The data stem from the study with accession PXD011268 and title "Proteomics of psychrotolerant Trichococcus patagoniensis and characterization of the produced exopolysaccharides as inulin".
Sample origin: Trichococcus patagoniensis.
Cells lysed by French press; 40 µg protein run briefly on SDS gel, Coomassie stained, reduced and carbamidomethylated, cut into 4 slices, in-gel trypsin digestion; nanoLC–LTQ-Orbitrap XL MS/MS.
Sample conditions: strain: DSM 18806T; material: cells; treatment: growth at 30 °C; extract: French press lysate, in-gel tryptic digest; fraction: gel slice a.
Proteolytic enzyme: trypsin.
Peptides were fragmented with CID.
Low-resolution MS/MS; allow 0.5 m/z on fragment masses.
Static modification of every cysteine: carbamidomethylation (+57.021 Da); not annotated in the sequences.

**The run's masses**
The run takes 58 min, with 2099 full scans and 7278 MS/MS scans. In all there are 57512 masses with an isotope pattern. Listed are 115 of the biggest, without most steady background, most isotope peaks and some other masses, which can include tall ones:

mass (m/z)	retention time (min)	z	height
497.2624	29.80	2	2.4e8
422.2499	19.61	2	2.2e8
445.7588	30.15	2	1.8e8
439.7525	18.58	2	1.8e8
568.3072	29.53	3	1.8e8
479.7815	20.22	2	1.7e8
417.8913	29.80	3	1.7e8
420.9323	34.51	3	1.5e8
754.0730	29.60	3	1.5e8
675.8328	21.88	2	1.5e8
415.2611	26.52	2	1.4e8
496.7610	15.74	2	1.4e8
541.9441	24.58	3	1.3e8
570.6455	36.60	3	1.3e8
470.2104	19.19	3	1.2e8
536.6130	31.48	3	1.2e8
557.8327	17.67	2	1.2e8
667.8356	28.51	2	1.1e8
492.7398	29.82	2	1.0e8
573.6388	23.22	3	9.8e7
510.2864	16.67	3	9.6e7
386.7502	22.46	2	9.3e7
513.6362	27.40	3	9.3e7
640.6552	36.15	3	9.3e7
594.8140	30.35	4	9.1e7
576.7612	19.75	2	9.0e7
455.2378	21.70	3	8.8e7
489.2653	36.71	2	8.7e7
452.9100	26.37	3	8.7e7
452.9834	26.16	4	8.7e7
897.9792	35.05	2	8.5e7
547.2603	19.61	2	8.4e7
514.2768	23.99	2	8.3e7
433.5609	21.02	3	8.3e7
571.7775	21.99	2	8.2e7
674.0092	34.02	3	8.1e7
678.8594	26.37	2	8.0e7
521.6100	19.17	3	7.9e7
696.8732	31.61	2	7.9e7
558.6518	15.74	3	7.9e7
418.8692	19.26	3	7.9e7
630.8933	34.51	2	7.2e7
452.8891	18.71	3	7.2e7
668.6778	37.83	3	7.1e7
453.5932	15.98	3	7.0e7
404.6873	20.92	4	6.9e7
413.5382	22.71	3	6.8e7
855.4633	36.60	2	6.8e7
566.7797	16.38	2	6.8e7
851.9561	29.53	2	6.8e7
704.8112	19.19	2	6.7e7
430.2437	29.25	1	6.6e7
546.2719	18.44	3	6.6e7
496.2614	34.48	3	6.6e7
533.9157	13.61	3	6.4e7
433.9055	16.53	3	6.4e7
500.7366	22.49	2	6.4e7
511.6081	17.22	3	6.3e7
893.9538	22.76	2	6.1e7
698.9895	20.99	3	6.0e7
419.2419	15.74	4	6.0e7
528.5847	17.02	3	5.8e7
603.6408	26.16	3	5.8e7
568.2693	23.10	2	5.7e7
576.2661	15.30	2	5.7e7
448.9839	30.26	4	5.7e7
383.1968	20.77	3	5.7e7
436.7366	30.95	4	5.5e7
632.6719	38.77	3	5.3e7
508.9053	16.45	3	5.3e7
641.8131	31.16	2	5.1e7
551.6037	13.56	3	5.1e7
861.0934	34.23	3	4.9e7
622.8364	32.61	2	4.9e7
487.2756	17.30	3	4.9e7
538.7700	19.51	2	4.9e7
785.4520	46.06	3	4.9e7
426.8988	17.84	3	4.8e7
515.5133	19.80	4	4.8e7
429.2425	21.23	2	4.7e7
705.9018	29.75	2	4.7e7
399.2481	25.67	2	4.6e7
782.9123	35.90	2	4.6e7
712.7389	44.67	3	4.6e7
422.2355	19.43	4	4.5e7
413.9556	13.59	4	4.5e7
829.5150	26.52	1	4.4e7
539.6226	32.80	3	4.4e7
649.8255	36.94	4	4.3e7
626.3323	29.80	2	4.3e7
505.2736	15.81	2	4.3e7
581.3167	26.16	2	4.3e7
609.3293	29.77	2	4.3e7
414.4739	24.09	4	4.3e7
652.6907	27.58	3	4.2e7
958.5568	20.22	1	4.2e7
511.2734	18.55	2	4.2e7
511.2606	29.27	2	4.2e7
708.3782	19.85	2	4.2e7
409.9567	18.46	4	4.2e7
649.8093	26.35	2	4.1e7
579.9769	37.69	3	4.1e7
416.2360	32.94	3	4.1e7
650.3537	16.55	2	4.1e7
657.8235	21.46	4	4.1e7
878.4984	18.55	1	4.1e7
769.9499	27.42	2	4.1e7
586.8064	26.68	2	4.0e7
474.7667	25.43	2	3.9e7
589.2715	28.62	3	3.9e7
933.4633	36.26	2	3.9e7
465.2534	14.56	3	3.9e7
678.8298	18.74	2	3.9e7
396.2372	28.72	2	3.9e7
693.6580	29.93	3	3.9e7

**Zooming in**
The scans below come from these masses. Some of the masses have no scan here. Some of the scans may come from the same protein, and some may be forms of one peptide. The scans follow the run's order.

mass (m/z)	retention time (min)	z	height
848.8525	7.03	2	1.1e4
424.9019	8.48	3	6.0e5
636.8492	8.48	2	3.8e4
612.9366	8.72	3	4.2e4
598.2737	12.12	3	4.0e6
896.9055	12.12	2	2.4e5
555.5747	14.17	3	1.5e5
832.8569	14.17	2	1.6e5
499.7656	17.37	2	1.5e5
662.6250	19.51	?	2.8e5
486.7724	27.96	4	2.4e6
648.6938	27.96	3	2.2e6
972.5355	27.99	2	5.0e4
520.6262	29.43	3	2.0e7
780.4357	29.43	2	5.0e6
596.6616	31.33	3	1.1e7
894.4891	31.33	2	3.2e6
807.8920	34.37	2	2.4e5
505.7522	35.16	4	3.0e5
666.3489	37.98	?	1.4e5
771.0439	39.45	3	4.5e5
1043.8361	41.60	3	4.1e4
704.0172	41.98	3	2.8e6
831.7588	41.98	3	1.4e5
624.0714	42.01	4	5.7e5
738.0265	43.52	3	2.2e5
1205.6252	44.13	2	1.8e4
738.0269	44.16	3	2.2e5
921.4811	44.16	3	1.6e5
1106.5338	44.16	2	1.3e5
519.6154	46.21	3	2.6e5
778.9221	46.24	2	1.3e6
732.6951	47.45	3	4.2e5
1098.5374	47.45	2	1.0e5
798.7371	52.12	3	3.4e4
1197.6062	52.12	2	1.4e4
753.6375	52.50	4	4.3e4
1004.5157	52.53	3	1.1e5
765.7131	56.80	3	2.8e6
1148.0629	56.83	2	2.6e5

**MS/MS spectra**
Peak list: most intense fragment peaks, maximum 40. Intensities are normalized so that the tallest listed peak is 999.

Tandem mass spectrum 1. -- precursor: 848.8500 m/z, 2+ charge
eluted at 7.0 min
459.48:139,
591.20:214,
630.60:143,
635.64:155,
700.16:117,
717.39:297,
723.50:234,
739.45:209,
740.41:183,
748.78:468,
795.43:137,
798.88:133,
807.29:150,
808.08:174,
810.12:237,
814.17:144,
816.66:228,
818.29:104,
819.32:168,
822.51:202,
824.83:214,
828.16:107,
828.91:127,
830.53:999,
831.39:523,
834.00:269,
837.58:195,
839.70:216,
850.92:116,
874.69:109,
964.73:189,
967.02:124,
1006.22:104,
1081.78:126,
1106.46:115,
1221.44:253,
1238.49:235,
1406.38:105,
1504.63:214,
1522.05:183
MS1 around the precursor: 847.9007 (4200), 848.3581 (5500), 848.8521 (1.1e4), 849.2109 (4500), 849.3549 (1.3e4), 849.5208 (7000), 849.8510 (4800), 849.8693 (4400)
Annotation: 591.20: b(5), 717.39: y(7), 748.78: y(13) 2+, 831.39: y(8), 839.70: parent-H2O 2+, 1106.46: y(10), 1221.44: y(11) or b(11)-NH3, 1238.49: b(11), 1504.63: b(14)-H2O
Match: AEM(+15.99)QDM(+15.99)QNSGNGQVR (prob. 0.99)
Source protein: Large ribosomal subunit assembly factor BipA (bipA, A0A2T5IRC9)

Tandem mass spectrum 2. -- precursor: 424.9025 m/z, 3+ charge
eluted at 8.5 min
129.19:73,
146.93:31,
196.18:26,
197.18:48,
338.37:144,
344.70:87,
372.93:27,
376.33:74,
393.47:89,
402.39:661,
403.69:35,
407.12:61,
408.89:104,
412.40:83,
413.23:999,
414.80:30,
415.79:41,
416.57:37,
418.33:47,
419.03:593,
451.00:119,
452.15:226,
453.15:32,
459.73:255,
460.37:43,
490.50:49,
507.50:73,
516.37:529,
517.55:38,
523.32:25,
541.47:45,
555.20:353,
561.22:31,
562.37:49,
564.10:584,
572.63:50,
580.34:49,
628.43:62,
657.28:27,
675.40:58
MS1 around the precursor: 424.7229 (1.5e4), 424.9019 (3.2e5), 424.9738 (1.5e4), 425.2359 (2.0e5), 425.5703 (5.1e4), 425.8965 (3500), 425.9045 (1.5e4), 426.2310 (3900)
Annotation: 338.37: y(5) 2+, 344.70: y(8) 3+, 393.47: y(6)-H2O 2+, 402.39: y(6) 2+, 412.40: b(7)-H2O 2+, 419.03: parent-H2O 3+, 451.00: y(7)-H2O 2+, 452.15: b(4)-H2O, 459.73: y(7) 2+, 516.37: y(8) 2+, 561.22: y(4), 564.10: b(9) 2+, 580.34: b(5)-H2O, 675.40: y(5)
Match: QILDKNEREK (prob. 0.99)
Source protein: Large ribosomal subunit assembly factor BipA (bipA, A0A2T5IRC9)

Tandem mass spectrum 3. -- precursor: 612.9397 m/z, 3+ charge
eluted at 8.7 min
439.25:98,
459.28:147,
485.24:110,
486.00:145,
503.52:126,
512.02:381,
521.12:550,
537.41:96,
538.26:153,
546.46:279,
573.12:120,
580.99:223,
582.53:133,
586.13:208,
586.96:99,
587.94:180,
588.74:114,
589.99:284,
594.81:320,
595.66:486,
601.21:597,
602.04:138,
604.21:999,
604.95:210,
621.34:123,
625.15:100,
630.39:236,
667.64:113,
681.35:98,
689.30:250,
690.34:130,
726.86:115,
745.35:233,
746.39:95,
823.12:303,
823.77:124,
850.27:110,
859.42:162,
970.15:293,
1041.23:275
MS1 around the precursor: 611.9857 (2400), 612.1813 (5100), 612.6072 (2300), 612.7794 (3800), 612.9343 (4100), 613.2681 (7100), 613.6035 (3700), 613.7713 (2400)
Annotation: 459.28: y(4), 604.21: b(10) 2+, 630.39: y(6), 689.30: y(12) 2+, 745.35: y(7), 746.39: y(7) isotope, 823.12: b(15)-H2O 2+, 850.27: b(7), 859.42: y(8)
Match: KAEMQDM(+15.99)QNS(+27.99)GNGQVR (prob. 0.35) / something unlisted (prob. 0.65)
Source protein: Large ribosomal subunit assembly factor BipA (bipA, A0A2T5IRC9), if the peptide is right

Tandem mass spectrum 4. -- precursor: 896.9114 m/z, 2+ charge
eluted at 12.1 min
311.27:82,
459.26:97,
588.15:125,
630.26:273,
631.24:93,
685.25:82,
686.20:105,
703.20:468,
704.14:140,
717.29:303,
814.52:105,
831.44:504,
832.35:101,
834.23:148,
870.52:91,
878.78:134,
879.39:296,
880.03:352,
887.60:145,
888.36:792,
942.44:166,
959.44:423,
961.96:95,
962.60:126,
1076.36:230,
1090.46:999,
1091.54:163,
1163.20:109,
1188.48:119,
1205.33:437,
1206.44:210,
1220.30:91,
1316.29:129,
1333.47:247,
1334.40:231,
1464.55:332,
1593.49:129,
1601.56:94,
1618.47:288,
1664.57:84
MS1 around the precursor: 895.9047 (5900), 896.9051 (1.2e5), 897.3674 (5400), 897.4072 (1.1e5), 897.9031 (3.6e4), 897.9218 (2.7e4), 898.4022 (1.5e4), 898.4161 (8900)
Annotation: 459.26: y(4), 588.15: b(5), 630.26: y(6), 631.24: y(6) isotope, 685.25: b(6)-H2O, 686.20: b(6)-NH3, 703.20: b(6), 704.14: b(6) isotope, 717.29: y(7), 831.44: y(8), 832.35: y(8) isotope, 834.23: b(7), 888.36: parent-H2O 2+, 942.44: y(9)-NH3, 959.44: y(9), 1076.36: b(9), 1090.46: y(10), 1091.54: y(10) isotope, 1188.48: y(11)-NH3, 1205.33: y(11), 1206.44: y(11) isotope, 1220.30: b(11), 1333.47: y(12), 1464.55: y(13), 1593.49: y(14), 1601.56: b(15)-NH3, 1618.47: b(15), 1664.57: y(15)
Match: KAEMQDMQNSGNGQVR (prob. 0.99)
Source protein: Large ribosomal subunit assembly factor BipA (bipA, A0A2T5IRC9)

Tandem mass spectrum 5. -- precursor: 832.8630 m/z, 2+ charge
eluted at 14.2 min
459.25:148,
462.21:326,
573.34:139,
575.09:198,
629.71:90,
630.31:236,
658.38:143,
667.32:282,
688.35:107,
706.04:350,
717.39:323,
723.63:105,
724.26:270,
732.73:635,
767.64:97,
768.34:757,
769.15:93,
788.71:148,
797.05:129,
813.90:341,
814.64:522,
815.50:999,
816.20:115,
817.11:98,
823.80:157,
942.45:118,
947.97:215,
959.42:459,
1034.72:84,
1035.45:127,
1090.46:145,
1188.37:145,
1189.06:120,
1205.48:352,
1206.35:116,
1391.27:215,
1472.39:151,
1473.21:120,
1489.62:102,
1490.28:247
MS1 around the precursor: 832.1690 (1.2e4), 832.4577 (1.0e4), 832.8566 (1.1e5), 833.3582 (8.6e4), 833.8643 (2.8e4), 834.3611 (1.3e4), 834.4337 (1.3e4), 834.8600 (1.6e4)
Relative to scan 4, the neutral mass is about 128.10 Da lighter. Shared peaks include scan 4's y(4), y(6), y(7), y(9), y(10) and y(11). Moved by the same mass: scan 4's b(6) to 575.09 (b(5) here), b(7) to 706.04 (b(6) here).
Annotation: 459.25: y(4), 573.34: y(5), 575.09: b(5), 630.31: y(6), 658.38: y(12)-H2O 2+, 667.32: y(12) 2+, 688.35: b(6)-H2O, 706.04: b(6), 717.39: y(7), 732.73: y(13) 2+, 816.20: b(7)-H2O, 823.80: parent-H2O 2+, 942.45: y(9)-NH3, 959.42: y(9), 1035.45: b(9), 1090.46: y(10), 1188.37: b(11)-H2O or y(11)-NH3, 1205.48: y(11), 1391.27: b(13)
Match: AEMQDMQNSGNGQVR (prob. 0.99)
Source protein: Large ribosomal subunit assembly factor BipA (bipA, A0A2T5IRC9)

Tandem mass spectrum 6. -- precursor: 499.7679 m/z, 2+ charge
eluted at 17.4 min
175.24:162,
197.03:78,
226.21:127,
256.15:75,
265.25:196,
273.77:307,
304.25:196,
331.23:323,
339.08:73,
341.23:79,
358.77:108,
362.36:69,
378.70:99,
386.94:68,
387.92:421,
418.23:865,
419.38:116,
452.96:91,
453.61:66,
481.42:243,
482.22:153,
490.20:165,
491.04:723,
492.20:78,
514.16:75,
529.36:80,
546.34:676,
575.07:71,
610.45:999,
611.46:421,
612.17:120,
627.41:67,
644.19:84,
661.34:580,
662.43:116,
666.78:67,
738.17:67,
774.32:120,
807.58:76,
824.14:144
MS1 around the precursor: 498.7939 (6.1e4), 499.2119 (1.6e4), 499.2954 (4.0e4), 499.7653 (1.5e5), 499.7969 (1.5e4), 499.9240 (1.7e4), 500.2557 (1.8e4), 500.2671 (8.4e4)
Annotation: 175.24: y(1), 197.03: a(2), 273.77: y(4) 2+, 304.25: y(2), 331.23: y(5) 2+, 387.92: y(6) 2+, 418.23: y(3), 419.38: y(3) isotope, 491.04: parent-H2O 2+, 529.36: y(4)-NH3, 546.34: y(4), 661.34: y(5), 662.43: y(5) isotope, 774.32: y(6), 807.58: b(7)-NH3
Match: (-17.03)-QILDKNER (prob. 0.95)
Source protein: Large ribosomal subunit assembly factor BipA (bipA, A0A2T5IRC9)

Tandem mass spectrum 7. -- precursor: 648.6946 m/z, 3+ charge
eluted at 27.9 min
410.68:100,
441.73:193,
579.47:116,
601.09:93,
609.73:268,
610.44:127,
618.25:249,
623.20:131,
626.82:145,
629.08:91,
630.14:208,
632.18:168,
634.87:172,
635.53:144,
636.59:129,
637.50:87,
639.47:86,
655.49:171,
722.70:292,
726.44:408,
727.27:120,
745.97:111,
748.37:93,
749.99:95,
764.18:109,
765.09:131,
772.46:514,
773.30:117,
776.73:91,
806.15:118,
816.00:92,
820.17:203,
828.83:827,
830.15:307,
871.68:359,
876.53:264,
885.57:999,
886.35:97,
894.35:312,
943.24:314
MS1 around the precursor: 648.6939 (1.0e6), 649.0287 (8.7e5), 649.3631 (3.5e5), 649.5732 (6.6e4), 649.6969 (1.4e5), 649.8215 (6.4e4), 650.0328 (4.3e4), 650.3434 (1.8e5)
Annotation: 609.73: b(10) 2+, 618.25: b(5)-NH3, 655.49: y(11) 2+, 726.44: y(6), 727.27: y(6) isotope, 748.37: b(6), 772.46: b(13) 2+, 820.17: b(14)-H2O 2+, 828.83: b(14) 2+, 830.15: y(14) 2+, 876.53: b(7), 885.57: b(15) 2+, 894.35: y(15) 2+
Match: REGYELQVSRPEVIIR (prob. 0.99)
Source protein: Large ribosomal subunit assembly factor BipA (bipA, A0A2T5IRC9)

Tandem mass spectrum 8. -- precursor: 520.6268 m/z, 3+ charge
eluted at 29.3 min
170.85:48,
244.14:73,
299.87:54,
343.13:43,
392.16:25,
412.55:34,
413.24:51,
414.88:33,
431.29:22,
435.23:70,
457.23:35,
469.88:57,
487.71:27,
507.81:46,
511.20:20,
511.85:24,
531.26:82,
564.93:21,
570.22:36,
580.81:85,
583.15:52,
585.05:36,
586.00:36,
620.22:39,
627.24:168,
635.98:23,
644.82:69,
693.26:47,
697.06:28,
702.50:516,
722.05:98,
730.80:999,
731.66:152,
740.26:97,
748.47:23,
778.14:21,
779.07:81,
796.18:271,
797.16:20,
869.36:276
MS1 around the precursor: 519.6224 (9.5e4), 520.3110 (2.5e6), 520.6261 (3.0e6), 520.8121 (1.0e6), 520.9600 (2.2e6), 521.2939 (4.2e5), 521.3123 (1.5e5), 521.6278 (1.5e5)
Annotation: 244.14: a(3), 392.16: y(4), 431.29: y(8) 2+, 531.26: y(10) 2+, 580.81: y(11) 2+, 585.05: b(11) 2+, 620.22: y(6), 644.82: y(12) 2+, 702.50: y(13) 2+, 722.05: y(14)-H2O 2+, 730.80: y(14) 2+, 748.47: y(7)
Match: VGDQVSLLKLDGTSK (prob. 0.99)
Source protein: Large ribosomal subunit assembly factor BipA (bipA, A0A2T5IRC9)

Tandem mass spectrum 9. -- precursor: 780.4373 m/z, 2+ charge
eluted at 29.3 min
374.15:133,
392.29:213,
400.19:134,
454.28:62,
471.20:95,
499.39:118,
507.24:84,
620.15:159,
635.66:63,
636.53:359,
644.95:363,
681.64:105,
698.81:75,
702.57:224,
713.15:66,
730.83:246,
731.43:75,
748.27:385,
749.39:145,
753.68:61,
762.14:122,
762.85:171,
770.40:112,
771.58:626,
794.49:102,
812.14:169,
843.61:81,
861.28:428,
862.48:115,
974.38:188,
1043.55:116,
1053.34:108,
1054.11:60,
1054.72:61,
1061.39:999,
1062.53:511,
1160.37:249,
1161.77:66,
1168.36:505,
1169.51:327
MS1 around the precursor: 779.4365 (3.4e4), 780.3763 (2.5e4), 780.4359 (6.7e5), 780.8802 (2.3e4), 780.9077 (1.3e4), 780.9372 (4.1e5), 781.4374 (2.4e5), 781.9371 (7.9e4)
Same neutral mass as scan 8, in a different charge state and at about the same time. The peaks in common include that scan's y(6), y(7), y(12) 2+, y(13) 2+ and y(14) 2+.
Annotation: 400.19: b(4), 507.24: y(5), 620.15: y(6), 635.66: y(12)-H2O 2+, 644.95: y(12) 2+, 702.57: y(13) 2+, 730.83: y(14) 2+, 748.27: y(7), 749.39: y(7) isotope, 771.58: parent-H2O 2+, 812.14: b(8), 861.28: y(8), 974.38: y(9), 1053.34: b(10), 1061.39: y(10), 1062.53: y(10) isotope, 1160.37: y(11), 1168.36: b(11), 1169.51: b(11) isotope
Match: VGDQVSLLKLDGTSK (prob. 0.99)
Source protein: Large ribosomal subunit assembly factor BipA (bipA, A0A2T5IRC9)

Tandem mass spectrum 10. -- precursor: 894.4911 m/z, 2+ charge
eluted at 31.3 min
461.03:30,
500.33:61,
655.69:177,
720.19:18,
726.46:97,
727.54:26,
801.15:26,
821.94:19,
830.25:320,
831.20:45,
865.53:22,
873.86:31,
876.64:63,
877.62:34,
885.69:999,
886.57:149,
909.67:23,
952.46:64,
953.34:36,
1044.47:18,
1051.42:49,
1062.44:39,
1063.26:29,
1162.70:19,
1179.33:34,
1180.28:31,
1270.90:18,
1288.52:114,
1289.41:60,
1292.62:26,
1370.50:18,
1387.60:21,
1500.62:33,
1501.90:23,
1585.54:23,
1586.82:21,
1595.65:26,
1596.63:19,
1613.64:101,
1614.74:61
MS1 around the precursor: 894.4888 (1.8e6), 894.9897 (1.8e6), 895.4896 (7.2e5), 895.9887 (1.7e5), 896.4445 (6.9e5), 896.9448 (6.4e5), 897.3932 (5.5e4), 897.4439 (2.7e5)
Compared with scan 7, this peptide measures about 156.09 Da lighter. Recurring here: that scan's y(6), y(11) 2+ and y(14) 2+. Shifted by that mass: scan 7's b(7) to 720.19 (b(6) here).
Annotation: 461.03: b(4)-H2O, 500.33: y(4), 655.69: y(11) 2+, 720.19: b(6), 726.46: y(6), 727.54: y(6) isotope, 830.25: y(14) 2+, 865.53: y(7)-NH3, 885.69: parent-H2O 2+, 952.46: y(8)-NH3, 953.34: y(8)-NH3 isotope, 1044.47: b(9)-H2O, 1051.42: y(9)-NH3, 1062.44: b(9), 1063.26: b(9) isotope, 1288.52: b(11), 1289.41: b(11) isotope, 1292.62: y(11)-NH3, 1370.50: b(12)-NH3, 1387.60: b(12), 1500.62: b(13), 1595.65: b(14)-H2O, 1613.64: b(14), 1614.74: b(14) isotope
Match: EGYELQVSRPEVIIR (prob. 0.99)
Source protein: Large ribosomal subunit assembly factor BipA (bipA, A0A2T5IRC9)

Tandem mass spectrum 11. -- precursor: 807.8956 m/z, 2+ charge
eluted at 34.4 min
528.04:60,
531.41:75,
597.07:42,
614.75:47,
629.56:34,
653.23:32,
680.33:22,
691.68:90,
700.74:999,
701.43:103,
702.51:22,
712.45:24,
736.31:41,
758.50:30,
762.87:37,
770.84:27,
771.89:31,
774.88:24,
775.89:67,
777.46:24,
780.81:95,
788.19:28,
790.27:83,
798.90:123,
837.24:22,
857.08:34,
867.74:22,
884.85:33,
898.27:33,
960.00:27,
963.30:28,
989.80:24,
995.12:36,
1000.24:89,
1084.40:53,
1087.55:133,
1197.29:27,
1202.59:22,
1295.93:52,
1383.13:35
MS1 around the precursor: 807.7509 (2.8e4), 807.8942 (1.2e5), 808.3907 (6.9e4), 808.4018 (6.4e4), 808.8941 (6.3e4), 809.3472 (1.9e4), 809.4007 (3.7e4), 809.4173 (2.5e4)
Annotation: 528.04: b(5), 531.41: y(5), 597.07: b(6)-H2O, 691.68: y(13)-H2O 2+, 700.74: y(13) 2+, 758.50: y(14) 2+, 798.90: parent-H2O 2+, 898.27: b(9), 1000.24: y(9), 1084.40: b(10), 1087.55: y(10), 1197.29: b(11), 1202.59: y(11)
Match: VDPTDSPDAWIVSGR (prob. 0.99)
Source protein: Large ribosomal subunit assembly factor BipA (bipA, A0A2T5IRC9)

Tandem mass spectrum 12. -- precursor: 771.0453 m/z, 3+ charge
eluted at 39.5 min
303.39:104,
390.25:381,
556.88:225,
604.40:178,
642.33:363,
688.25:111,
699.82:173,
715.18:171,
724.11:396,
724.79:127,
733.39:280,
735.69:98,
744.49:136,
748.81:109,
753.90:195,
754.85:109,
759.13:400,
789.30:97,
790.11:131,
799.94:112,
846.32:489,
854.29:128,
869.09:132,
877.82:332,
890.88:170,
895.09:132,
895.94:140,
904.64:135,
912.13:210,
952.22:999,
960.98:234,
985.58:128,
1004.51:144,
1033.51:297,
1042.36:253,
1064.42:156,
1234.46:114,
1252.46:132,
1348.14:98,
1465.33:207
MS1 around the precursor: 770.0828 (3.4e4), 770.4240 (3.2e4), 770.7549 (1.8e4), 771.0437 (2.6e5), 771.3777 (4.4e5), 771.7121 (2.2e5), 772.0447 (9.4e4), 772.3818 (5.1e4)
Annotation: 390.25: y(3), 604.40: y(5), 715.18: y(6)-H2O, 724.11: b(13)-H2O 2+, 733.39: y(6) or b(13) 2+, 790.11: b(14) 2+, 846.32: y(7), 854.29: b(15) 2+, 877.82: y(15) 2+, 895.94: b(16)-H2O 2+, 904.64: b(16) 2+, 912.13: b(8), 952.22: b(17)-H2O 2+, 1033.51: y(18)-H2O 2+, 1042.36: y(18) 2+, 1465.33: b(13)
Match: VQIDTPEEYM(+15.99)GSVIETISQR (prob. 0.90)
Source protein: Large ribosomal subunit assembly factor BipA (bipA, A0A2T5IRC9)

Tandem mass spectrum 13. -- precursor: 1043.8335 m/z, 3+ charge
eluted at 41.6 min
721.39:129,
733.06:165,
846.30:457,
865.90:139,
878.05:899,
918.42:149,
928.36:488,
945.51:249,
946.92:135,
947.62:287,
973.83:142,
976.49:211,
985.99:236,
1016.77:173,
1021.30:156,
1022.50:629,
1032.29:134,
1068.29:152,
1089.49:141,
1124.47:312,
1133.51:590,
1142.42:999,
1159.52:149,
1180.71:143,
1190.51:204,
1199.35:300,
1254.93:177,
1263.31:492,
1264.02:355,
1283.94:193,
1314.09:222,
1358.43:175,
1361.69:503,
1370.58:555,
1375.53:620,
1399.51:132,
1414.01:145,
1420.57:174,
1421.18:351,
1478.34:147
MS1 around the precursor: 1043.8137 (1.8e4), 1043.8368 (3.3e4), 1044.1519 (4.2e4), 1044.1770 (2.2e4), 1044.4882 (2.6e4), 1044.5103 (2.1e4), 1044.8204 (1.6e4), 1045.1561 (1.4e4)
Against scan 12, the neutral mass is about 818.36 Da heavier. The peaks in common include that scan's y(7) and y(15) 2+. Moved by the same mass, divided by the ion's charge: scan 12's b(14) 2+ to 1199.35 (b(20) 2+ here), b(15) 2+ to 1263.31 (b(21) 2+ here), b(16) 2+ to 1314.09 (b(22) 2+ here).
Annotation: 846.30: y(7), 865.90: b(14) 2+, 878.05: y(15) 2+, 918.42: b(7), 928.36: y(16) 2+, 945.51: y(8), 947.62: b(15) 2+ or y(24) 3+, 985.99: y(17) 2+, 1021.30: b(16) 2+, 1032.29: y(9), 1089.49: y(10), 1133.51: b(19)-H2O 2+, 1142.42: b(19) 2+, 1159.52: b(9), 1199.35: b(20) 2+, 1263.31: b(21) 2+, 1314.09: b(22) 2+, 1361.69: b(23)-H2O 2+, 1370.58: b(23) 2+, 1375.53: b(11), 1399.51: y(12), 1414.01: b(24) 2+, 1421.18: y(24) 2+, 1478.34: b(25) 2+
Match: CEPFERVQIDTPEEYM(+15.99)GSVIETISQR (prob. 0.90)
Source protein: Large ribosomal subunit assembly factor BipA (bipA, A0A2T5IRC9)

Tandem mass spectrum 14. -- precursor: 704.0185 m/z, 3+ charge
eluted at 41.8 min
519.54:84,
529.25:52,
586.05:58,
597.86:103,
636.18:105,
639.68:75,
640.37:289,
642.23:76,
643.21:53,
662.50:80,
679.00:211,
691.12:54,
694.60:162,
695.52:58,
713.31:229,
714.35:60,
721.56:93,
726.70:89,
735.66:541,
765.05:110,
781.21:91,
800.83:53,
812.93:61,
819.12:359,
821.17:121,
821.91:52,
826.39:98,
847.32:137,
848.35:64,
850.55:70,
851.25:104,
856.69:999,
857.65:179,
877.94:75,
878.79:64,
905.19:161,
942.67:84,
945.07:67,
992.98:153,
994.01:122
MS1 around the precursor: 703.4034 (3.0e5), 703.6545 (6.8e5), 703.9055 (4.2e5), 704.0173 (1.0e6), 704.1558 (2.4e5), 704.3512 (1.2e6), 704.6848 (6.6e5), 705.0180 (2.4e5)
Annotation: 597.86: b(11) 2+, 640.37: y(6), 735.66: b(13) 2+, 847.32: b(8), 848.35: b(8) isotope
Match: GYGIM(+15.99)AHTFEAYLPELPGK (prob. 0.90)
Source protein: Large ribosomal subunit assembly factor BipA (bipA, A0A2T5IRC9)

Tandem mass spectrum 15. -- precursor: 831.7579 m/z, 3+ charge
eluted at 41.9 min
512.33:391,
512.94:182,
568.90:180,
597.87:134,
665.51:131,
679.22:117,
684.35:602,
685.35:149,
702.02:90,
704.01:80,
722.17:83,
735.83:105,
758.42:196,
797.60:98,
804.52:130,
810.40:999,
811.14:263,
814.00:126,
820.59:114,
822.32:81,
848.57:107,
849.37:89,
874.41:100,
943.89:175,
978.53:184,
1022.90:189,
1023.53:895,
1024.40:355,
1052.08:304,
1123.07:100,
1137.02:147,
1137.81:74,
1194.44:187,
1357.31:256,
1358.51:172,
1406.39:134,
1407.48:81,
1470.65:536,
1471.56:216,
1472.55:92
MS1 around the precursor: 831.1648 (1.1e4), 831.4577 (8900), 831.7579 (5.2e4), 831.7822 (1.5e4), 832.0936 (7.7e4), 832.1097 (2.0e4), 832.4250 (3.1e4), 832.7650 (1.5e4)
Annotation: 512.33: y(10) 2+ or y(5)-H2O, 568.90: y(11) 2+, 597.87: b(11) 2+, 679.22: b(12) 2+, 684.35: y(7), 685.35: y(7) isotope, 702.02: y(19) 3+, 735.83: b(13) 2+ or b(20) 3+, 758.42: y(21) 3+, 874.41: y(16) 2+, 978.53: y(18) 2+, 1023.53: y(10), 1024.40: y(10) isotope, 1052.08: y(19) 2+, 1137.02: y(21) 2+, 1194.44: b(11), 1470.65: b(13), 1471.56: b(13) isotope
Match: GYGIM(+15.99)AHTFEAYLPELPGKIGGR (prob. 0.90)
Source protein: Large ribosomal subunit assembly factor BipA (bipA, A0A2T5IRC9)

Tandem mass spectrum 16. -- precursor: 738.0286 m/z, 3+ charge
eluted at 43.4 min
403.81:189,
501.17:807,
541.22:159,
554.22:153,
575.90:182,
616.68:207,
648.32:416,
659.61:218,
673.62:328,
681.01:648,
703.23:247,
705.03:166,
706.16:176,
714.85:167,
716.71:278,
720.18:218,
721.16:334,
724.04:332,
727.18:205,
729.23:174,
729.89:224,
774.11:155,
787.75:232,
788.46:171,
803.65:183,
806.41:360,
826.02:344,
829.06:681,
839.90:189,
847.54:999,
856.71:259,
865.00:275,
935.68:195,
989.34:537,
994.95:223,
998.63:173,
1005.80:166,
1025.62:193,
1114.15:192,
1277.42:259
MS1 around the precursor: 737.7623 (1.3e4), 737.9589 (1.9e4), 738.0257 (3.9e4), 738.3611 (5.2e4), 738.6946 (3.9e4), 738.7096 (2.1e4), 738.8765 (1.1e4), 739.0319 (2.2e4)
Annotation: 501.17: y(4), 648.32: y(5), 806.41: y(7), 847.54: b(16)-H2O 2+ or y(15) 2+, 856.71: b(16) 2+, 1277.42: b(12)
Match: M(+15.99)VDGVVLVVDAYEGTM(+15.99)PQTR (prob. 0.90)
Source protein: Large ribosomal subunit assembly factor BipA (bipA, A0A2T5IRC9)

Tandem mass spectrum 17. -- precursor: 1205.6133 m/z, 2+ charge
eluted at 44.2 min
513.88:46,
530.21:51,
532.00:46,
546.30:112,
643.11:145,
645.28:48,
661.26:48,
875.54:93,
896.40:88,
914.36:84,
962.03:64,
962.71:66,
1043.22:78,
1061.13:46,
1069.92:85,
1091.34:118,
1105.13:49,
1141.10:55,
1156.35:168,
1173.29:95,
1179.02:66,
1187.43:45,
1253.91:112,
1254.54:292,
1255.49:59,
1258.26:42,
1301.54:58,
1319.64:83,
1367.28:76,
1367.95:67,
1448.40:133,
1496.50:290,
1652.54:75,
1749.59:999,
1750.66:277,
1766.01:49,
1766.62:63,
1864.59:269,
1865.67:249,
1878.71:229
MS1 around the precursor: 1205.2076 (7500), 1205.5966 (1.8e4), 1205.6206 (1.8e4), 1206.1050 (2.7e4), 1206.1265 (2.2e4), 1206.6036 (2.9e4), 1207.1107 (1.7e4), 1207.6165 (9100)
Annotation: 532.00: b(5), 546.30: y(5), 643.11: b(6)-H2O, 645.28: y(6), 661.26: b(6), 875.54: y(16) 2+, 896.40: b(9)-H2O, 914.36: b(9), 1043.22: b(10), 1069.92: y(19) 2+, 1091.34: y(10), 1156.35: b(11), 1254.54: y(11), 1255.49: y(11) isotope, 1301.54: b(12)-H2O, 1319.64: b(12), 1367.28: y(12), 1448.40: b(13), 1496.50: y(13), 1749.59: y(16), 1750.66: y(16) isotope, 1864.59: b(17), 1865.67: b(17) isotope, 1878.71: y(17)
Match: GTIFIEPGVEIYEGM(+15.99)IVGENAR (prob. 0.99)
Source protein: Large ribosomal subunit assembly factor BipA (bipA, A0A2T5IRC9)

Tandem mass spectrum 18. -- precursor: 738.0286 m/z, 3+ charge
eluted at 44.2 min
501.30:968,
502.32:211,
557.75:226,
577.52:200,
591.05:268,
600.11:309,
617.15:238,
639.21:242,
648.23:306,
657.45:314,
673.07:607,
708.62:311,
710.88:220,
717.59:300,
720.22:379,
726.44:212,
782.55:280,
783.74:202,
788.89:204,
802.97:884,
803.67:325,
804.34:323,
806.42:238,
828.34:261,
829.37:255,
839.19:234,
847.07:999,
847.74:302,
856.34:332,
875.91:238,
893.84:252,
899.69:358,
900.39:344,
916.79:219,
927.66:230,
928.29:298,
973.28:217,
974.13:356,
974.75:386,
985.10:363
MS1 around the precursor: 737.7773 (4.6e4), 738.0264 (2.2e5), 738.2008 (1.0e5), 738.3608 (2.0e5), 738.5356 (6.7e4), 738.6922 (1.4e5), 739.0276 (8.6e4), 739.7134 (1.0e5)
Same precursor as scan 16. Recurring here: scan 16's b(16) 2+, y(4), y(5) and y(7).
Annotation: 501.30: y(4), 502.32: y(4) isotope, 557.75: b(11) 2+, 617.15: b(6), 639.21: b(12) 2+, 648.23: y(5), 806.42: y(7), 856.34: b(16) 2+, 928.29: b(9)
Match: M(+15.99)VDGVVLVVDAYEGTM(+15.99)PQTR (prob. 0.90)
Source protein: Large ribosomal subunit assembly factor BipA (bipA, A0A2T5IRC9)

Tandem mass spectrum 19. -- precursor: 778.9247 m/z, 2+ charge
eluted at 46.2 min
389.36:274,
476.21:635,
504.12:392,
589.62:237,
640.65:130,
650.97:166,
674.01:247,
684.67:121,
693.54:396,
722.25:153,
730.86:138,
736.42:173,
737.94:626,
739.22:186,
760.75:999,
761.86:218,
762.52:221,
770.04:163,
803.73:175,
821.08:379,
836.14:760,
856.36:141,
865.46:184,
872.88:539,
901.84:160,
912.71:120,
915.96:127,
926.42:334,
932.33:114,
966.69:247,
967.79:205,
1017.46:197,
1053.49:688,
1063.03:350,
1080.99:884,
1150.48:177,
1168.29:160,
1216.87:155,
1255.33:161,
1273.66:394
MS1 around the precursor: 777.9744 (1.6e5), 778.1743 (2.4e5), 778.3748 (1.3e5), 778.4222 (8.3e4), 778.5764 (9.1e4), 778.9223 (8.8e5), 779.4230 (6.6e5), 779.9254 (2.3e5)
Annotation: 389.36: y(3), 476.21: y(4), 504.12: b(5), 736.42: y(6), 770.04: parent-H2O 2+, 865.46: y(7), 966.69: y(8), 1053.49: y(9), 1150.48: b(11)-H2O, 1273.66: y(11)
Match: GLIGYSTEFLSITR (prob. 0.99)
Source protein: Large ribosomal subunit assembly factor BipA (bipA, A0A2T5IRC9)

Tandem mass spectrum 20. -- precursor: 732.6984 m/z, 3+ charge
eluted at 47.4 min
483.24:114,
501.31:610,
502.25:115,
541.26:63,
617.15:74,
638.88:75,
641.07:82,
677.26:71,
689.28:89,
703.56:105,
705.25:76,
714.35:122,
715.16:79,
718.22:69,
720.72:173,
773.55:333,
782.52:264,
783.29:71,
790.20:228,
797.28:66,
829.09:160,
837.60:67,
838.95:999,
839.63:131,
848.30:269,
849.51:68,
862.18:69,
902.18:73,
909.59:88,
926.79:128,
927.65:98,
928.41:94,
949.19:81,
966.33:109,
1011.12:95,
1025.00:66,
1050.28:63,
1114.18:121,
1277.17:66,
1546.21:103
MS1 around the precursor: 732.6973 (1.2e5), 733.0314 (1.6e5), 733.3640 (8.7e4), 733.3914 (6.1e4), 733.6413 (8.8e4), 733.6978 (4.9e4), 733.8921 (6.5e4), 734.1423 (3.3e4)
Relative to scan 16, this peptide measures about 15.99 Da lighter. Shared peaks include that scan's y(4). Shifted by that mass, divided by the ion's charge: scan 16's b(16) 2+ to 848.30, y(7) to 790.20.
Annotation: 483.24: y(4)-H2O, 501.31: y(4), 502.25: y(4) isotope, 617.15: b(6), 703.56: b(13) 2+, 773.55: b(15)-H2O 2+, 782.52: b(15) 2+, 790.20: y(7), 829.09: b(8), 838.95: b(16)-H2O 2+, 848.30: b(16) 2+, 902.18: y(8)-NH3, 966.33: y(18)-H2O 2+, 1011.12: b(19) 2+, 1025.00: y(19) 2+, 1114.18: b(11)
Match: M(+15.99)VDGVVLVVDAYEGTMPQTR (prob. 0.90)
Source protein: Large ribosomal subunit assembly factor BipA (bipA, A0A2T5IRC9)

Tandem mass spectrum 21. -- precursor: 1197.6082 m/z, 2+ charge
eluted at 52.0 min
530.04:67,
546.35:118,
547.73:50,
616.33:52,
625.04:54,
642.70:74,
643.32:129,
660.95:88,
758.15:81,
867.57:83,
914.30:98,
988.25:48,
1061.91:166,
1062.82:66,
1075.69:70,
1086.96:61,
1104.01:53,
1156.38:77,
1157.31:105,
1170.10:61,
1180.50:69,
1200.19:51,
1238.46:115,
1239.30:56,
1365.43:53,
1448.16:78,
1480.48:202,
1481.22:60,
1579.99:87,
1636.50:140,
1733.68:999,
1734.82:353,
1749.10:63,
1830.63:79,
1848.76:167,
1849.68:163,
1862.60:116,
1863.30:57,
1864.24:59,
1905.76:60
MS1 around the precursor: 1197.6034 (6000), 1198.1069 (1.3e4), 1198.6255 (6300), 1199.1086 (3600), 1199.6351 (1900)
Relative to scan 17, the neutral mass is about 16.01 Da lighter. Shared peaks include that scan's b(6), b(9), b(11) and y(5). Shifted by that mass, divided by the ion's charge: that scan's b(17) to 1848.76, y(11) to 1238.46, y(13) to 1480.48, y(16) to 1733.68, y(16) 2+ to 867.57.
Annotation: 546.35: y(5), 643.32: b(6)-H2O, 660.95: b(6), 758.15: y(7) or b(7), 867.57: y(16) 2+, 914.30: b(9), 988.25: y(18) 2+, 1061.91: y(19) 2+, 1156.38: b(11), 1238.46: y(11), 1239.30: y(11) isotope, 1480.48: y(13), 1636.50: y(15) or b(15), 1733.68: y(16), 1734.82: y(16) isotope, 1830.63: b(17)-H2O, 1848.76: b(17), 1849.68: b(17) isotope, 1862.60: y(17), 1905.76: b(18)
Match: GTIFIEPGVEIYEGMIVGENAR (prob. 0.99)
Source protein: Large ribosomal subunit assembly factor BipA (bipA, A0A2T5IRC9)

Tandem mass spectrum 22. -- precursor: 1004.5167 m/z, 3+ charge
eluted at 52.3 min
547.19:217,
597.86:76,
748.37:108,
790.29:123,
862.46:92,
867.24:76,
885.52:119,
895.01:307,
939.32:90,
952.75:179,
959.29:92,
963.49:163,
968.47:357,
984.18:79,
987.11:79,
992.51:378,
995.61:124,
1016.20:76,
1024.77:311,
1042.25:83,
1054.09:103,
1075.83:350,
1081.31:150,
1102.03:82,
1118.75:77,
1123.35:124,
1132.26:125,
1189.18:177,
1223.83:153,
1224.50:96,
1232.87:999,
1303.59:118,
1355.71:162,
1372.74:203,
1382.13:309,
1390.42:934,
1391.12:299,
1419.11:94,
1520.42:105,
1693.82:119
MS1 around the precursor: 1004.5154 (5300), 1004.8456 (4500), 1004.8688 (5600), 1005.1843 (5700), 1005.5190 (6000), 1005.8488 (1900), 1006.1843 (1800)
Annotation: 547.19: y(5), 748.37: y(7), 862.46: y(8), 895.01: b(16) 2+, 963.49: y(9), 968.47: b(17) 2+, 1016.20: b(18)-H2O 2+, 1024.77: b(18) 2+, 1075.83: b(19) 2+, 1223.83: y(11), 1224.50: b(22)-H2O 2+ or b(22)-NH3 2+, 1232.87: b(22) 2+, 1382.13: b(25)-H2O 2+ or b(25)-NH3 2+, 1390.42: b(25) 2+, 1419.11: b(26) 2+
Match: EALPVLHIDEPTLQMTFLTNNSPFAGR (prob. 0.90)
Source protein: Large ribosomal subunit assembly factor BipA (bipA, A0A2T5IRC9)

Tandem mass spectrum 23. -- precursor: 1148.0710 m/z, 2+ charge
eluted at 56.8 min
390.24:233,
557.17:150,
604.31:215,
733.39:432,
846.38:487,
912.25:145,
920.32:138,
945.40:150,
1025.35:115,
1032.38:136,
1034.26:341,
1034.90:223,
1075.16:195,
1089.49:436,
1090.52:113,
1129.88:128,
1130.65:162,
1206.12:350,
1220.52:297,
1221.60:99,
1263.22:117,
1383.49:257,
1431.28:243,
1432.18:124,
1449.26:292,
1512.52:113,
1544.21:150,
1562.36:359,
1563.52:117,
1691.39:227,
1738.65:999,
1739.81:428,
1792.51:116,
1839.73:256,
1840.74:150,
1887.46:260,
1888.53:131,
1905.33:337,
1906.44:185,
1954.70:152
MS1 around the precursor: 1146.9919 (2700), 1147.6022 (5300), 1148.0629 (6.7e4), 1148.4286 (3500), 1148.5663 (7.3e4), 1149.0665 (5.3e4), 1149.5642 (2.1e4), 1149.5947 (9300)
Relative to scan 12, this peptide measures about 15.99 Da lighter. Recurring here: scan 12's b(8), y(3), y(5) and y(7). Shifted by that mass, divided by the ion's charge: scan 12's b(13) to 1449.26, y(18) 2+ to 1034.26.
Annotation: 390.24: y(3), 557.17: b(5), 604.31: y(5), 733.39: y(6), 846.38: y(7), 912.25: b(8), 920.32: y(16) 2+, 945.40: y(8), 1025.35: y(18)-H2O 2+, 1032.38: y(9), 1034.26: y(18) 2+, 1075.16: b(9), 1089.49: y(10), 1090.52: y(10) isotope, 1206.12: b(10), 1220.52: y(11), 1221.60: y(11) isotope, 1263.22: b(11), 1383.49: y(12), 1449.26: b(13), 1512.52: y(13), 1562.36: b(14), 1563.52: b(14) isotope, 1691.39: b(15), 1738.65: y(15), 1739.81: y(15) isotope, 1792.51: b(16), 1839.73: y(16), 1840.74: y(16) isotope, 1954.70: y(17)
Match: VQIDTPEEYMGSVIETISQR (prob. 0.99)
Source protein: Large ribosomal subunit assembly factor BipA (bipA, A0A2T5IRC9)

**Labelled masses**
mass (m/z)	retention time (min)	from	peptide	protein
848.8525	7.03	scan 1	AEM(+15.99)QDM(+15.99)QNSGNGQVR	bipA
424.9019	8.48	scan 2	QILDKNEREK	bipA
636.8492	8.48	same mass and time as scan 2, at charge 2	QILDKNEREK	bipA
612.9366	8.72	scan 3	KAEMQDM(+15.99)QNS(+27.99)GNGQVR (only a guess)	bipA, if the peptide is right
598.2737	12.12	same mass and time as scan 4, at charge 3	KAEMQDMQNSGNGQVR	bipA
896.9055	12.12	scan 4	KAEMQDMQNSGNGQVR	bipA
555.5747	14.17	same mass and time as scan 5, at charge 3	AEMQDMQNSGNGQVR	bipA
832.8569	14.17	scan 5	AEMQDMQNSGNGQVR	bipA
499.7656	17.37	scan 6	(-17.03)-QILDKNER	bipA
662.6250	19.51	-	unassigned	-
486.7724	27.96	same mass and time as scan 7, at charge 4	REGYELQVSRPEVIIR	bipA
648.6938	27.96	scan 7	REGYELQVSRPEVIIR	bipA
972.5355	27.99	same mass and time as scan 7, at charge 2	REGYELQVSRPEVIIR	bipA
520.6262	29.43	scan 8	VGDQVSLLKLDGTSK	bipA
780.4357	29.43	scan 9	VGDQVSLLKLDGTSK	bipA
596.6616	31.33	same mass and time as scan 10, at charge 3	EGYELQVSRPEVIIR	bipA
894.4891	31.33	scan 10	EGYELQVSRPEVIIR	bipA
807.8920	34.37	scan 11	VDPTDSPDAWIVSGR	bipA
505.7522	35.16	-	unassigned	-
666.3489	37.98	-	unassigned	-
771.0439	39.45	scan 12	VQIDTPEEYM(+15.99)GSVIETISQR	bipA
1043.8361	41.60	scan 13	CEPFERVQIDTPEEYM(+15.99)GSVIETISQR	bipA
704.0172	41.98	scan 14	GYGIM(+15.99)AHTFEAYLPELPGK	bipA
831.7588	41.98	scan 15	GYGIM(+15.99)AHTFEAYLPELPGKIGGR	bipA
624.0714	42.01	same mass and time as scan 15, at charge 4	GYGIM(+15.99)AHTFEAYLPELPGKIGGR	bipA
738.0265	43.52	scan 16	M(+15.99)VDGVVLVVDAYEGTM(+15.99)PQTR	bipA
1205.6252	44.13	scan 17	GTIFIEPGVEIYEGM(+15.99)IVGENAR	bipA
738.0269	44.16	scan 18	M(+15.99)VDGVVLVVDAYEGTM(+15.99)PQTR	bipA
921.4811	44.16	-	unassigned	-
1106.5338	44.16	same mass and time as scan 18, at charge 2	M(+15.99)VDGVVLVVDAYEGTM(+15.99)PQTR	bipA
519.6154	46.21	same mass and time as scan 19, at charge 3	GLIGYSTEFLSITR	bipA
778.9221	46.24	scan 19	GLIGYSTEFLSITR	bipA
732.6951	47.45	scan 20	M(+15.99)VDGVVLVVDAYEGTMPQTR	bipA
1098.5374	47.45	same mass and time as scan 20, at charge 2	M(+15.99)VDGVVLVVDAYEGTMPQTR	bipA
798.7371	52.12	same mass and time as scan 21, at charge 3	GTIFIEPGVEIYEGMIVGENAR	bipA
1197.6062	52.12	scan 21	GTIFIEPGVEIYEGMIVGENAR	bipA
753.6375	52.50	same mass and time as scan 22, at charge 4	EALPVLHIDEPTLQMTFLTNNSPFAGR	bipA
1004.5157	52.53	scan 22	EALPVLHIDEPTLQMTFLTNNSPFAGR	bipA
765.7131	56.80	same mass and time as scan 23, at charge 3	VQIDTPEEYMGSVIETISQR	bipA
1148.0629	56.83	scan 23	VQIDTPEEYMGSVIETISQR	bipA

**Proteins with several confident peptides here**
- Scans 1, 2, 4, 5, 6, 7, 8, 9, 10, 11, 12, 13, 14, 15, 16, 17, 18, 19, 20, 21, 22 and 23: 16 peptides of Large ribosomal subunit assembly factor BipA (bipA, A0A2T5IRC9). These scans cover residues 93-112, 237-251, 299-325, 351-365, 379-394, 401-442, 451-487, 512-533 and 594-603 of its 612 residues. Scan 3 may belong here too.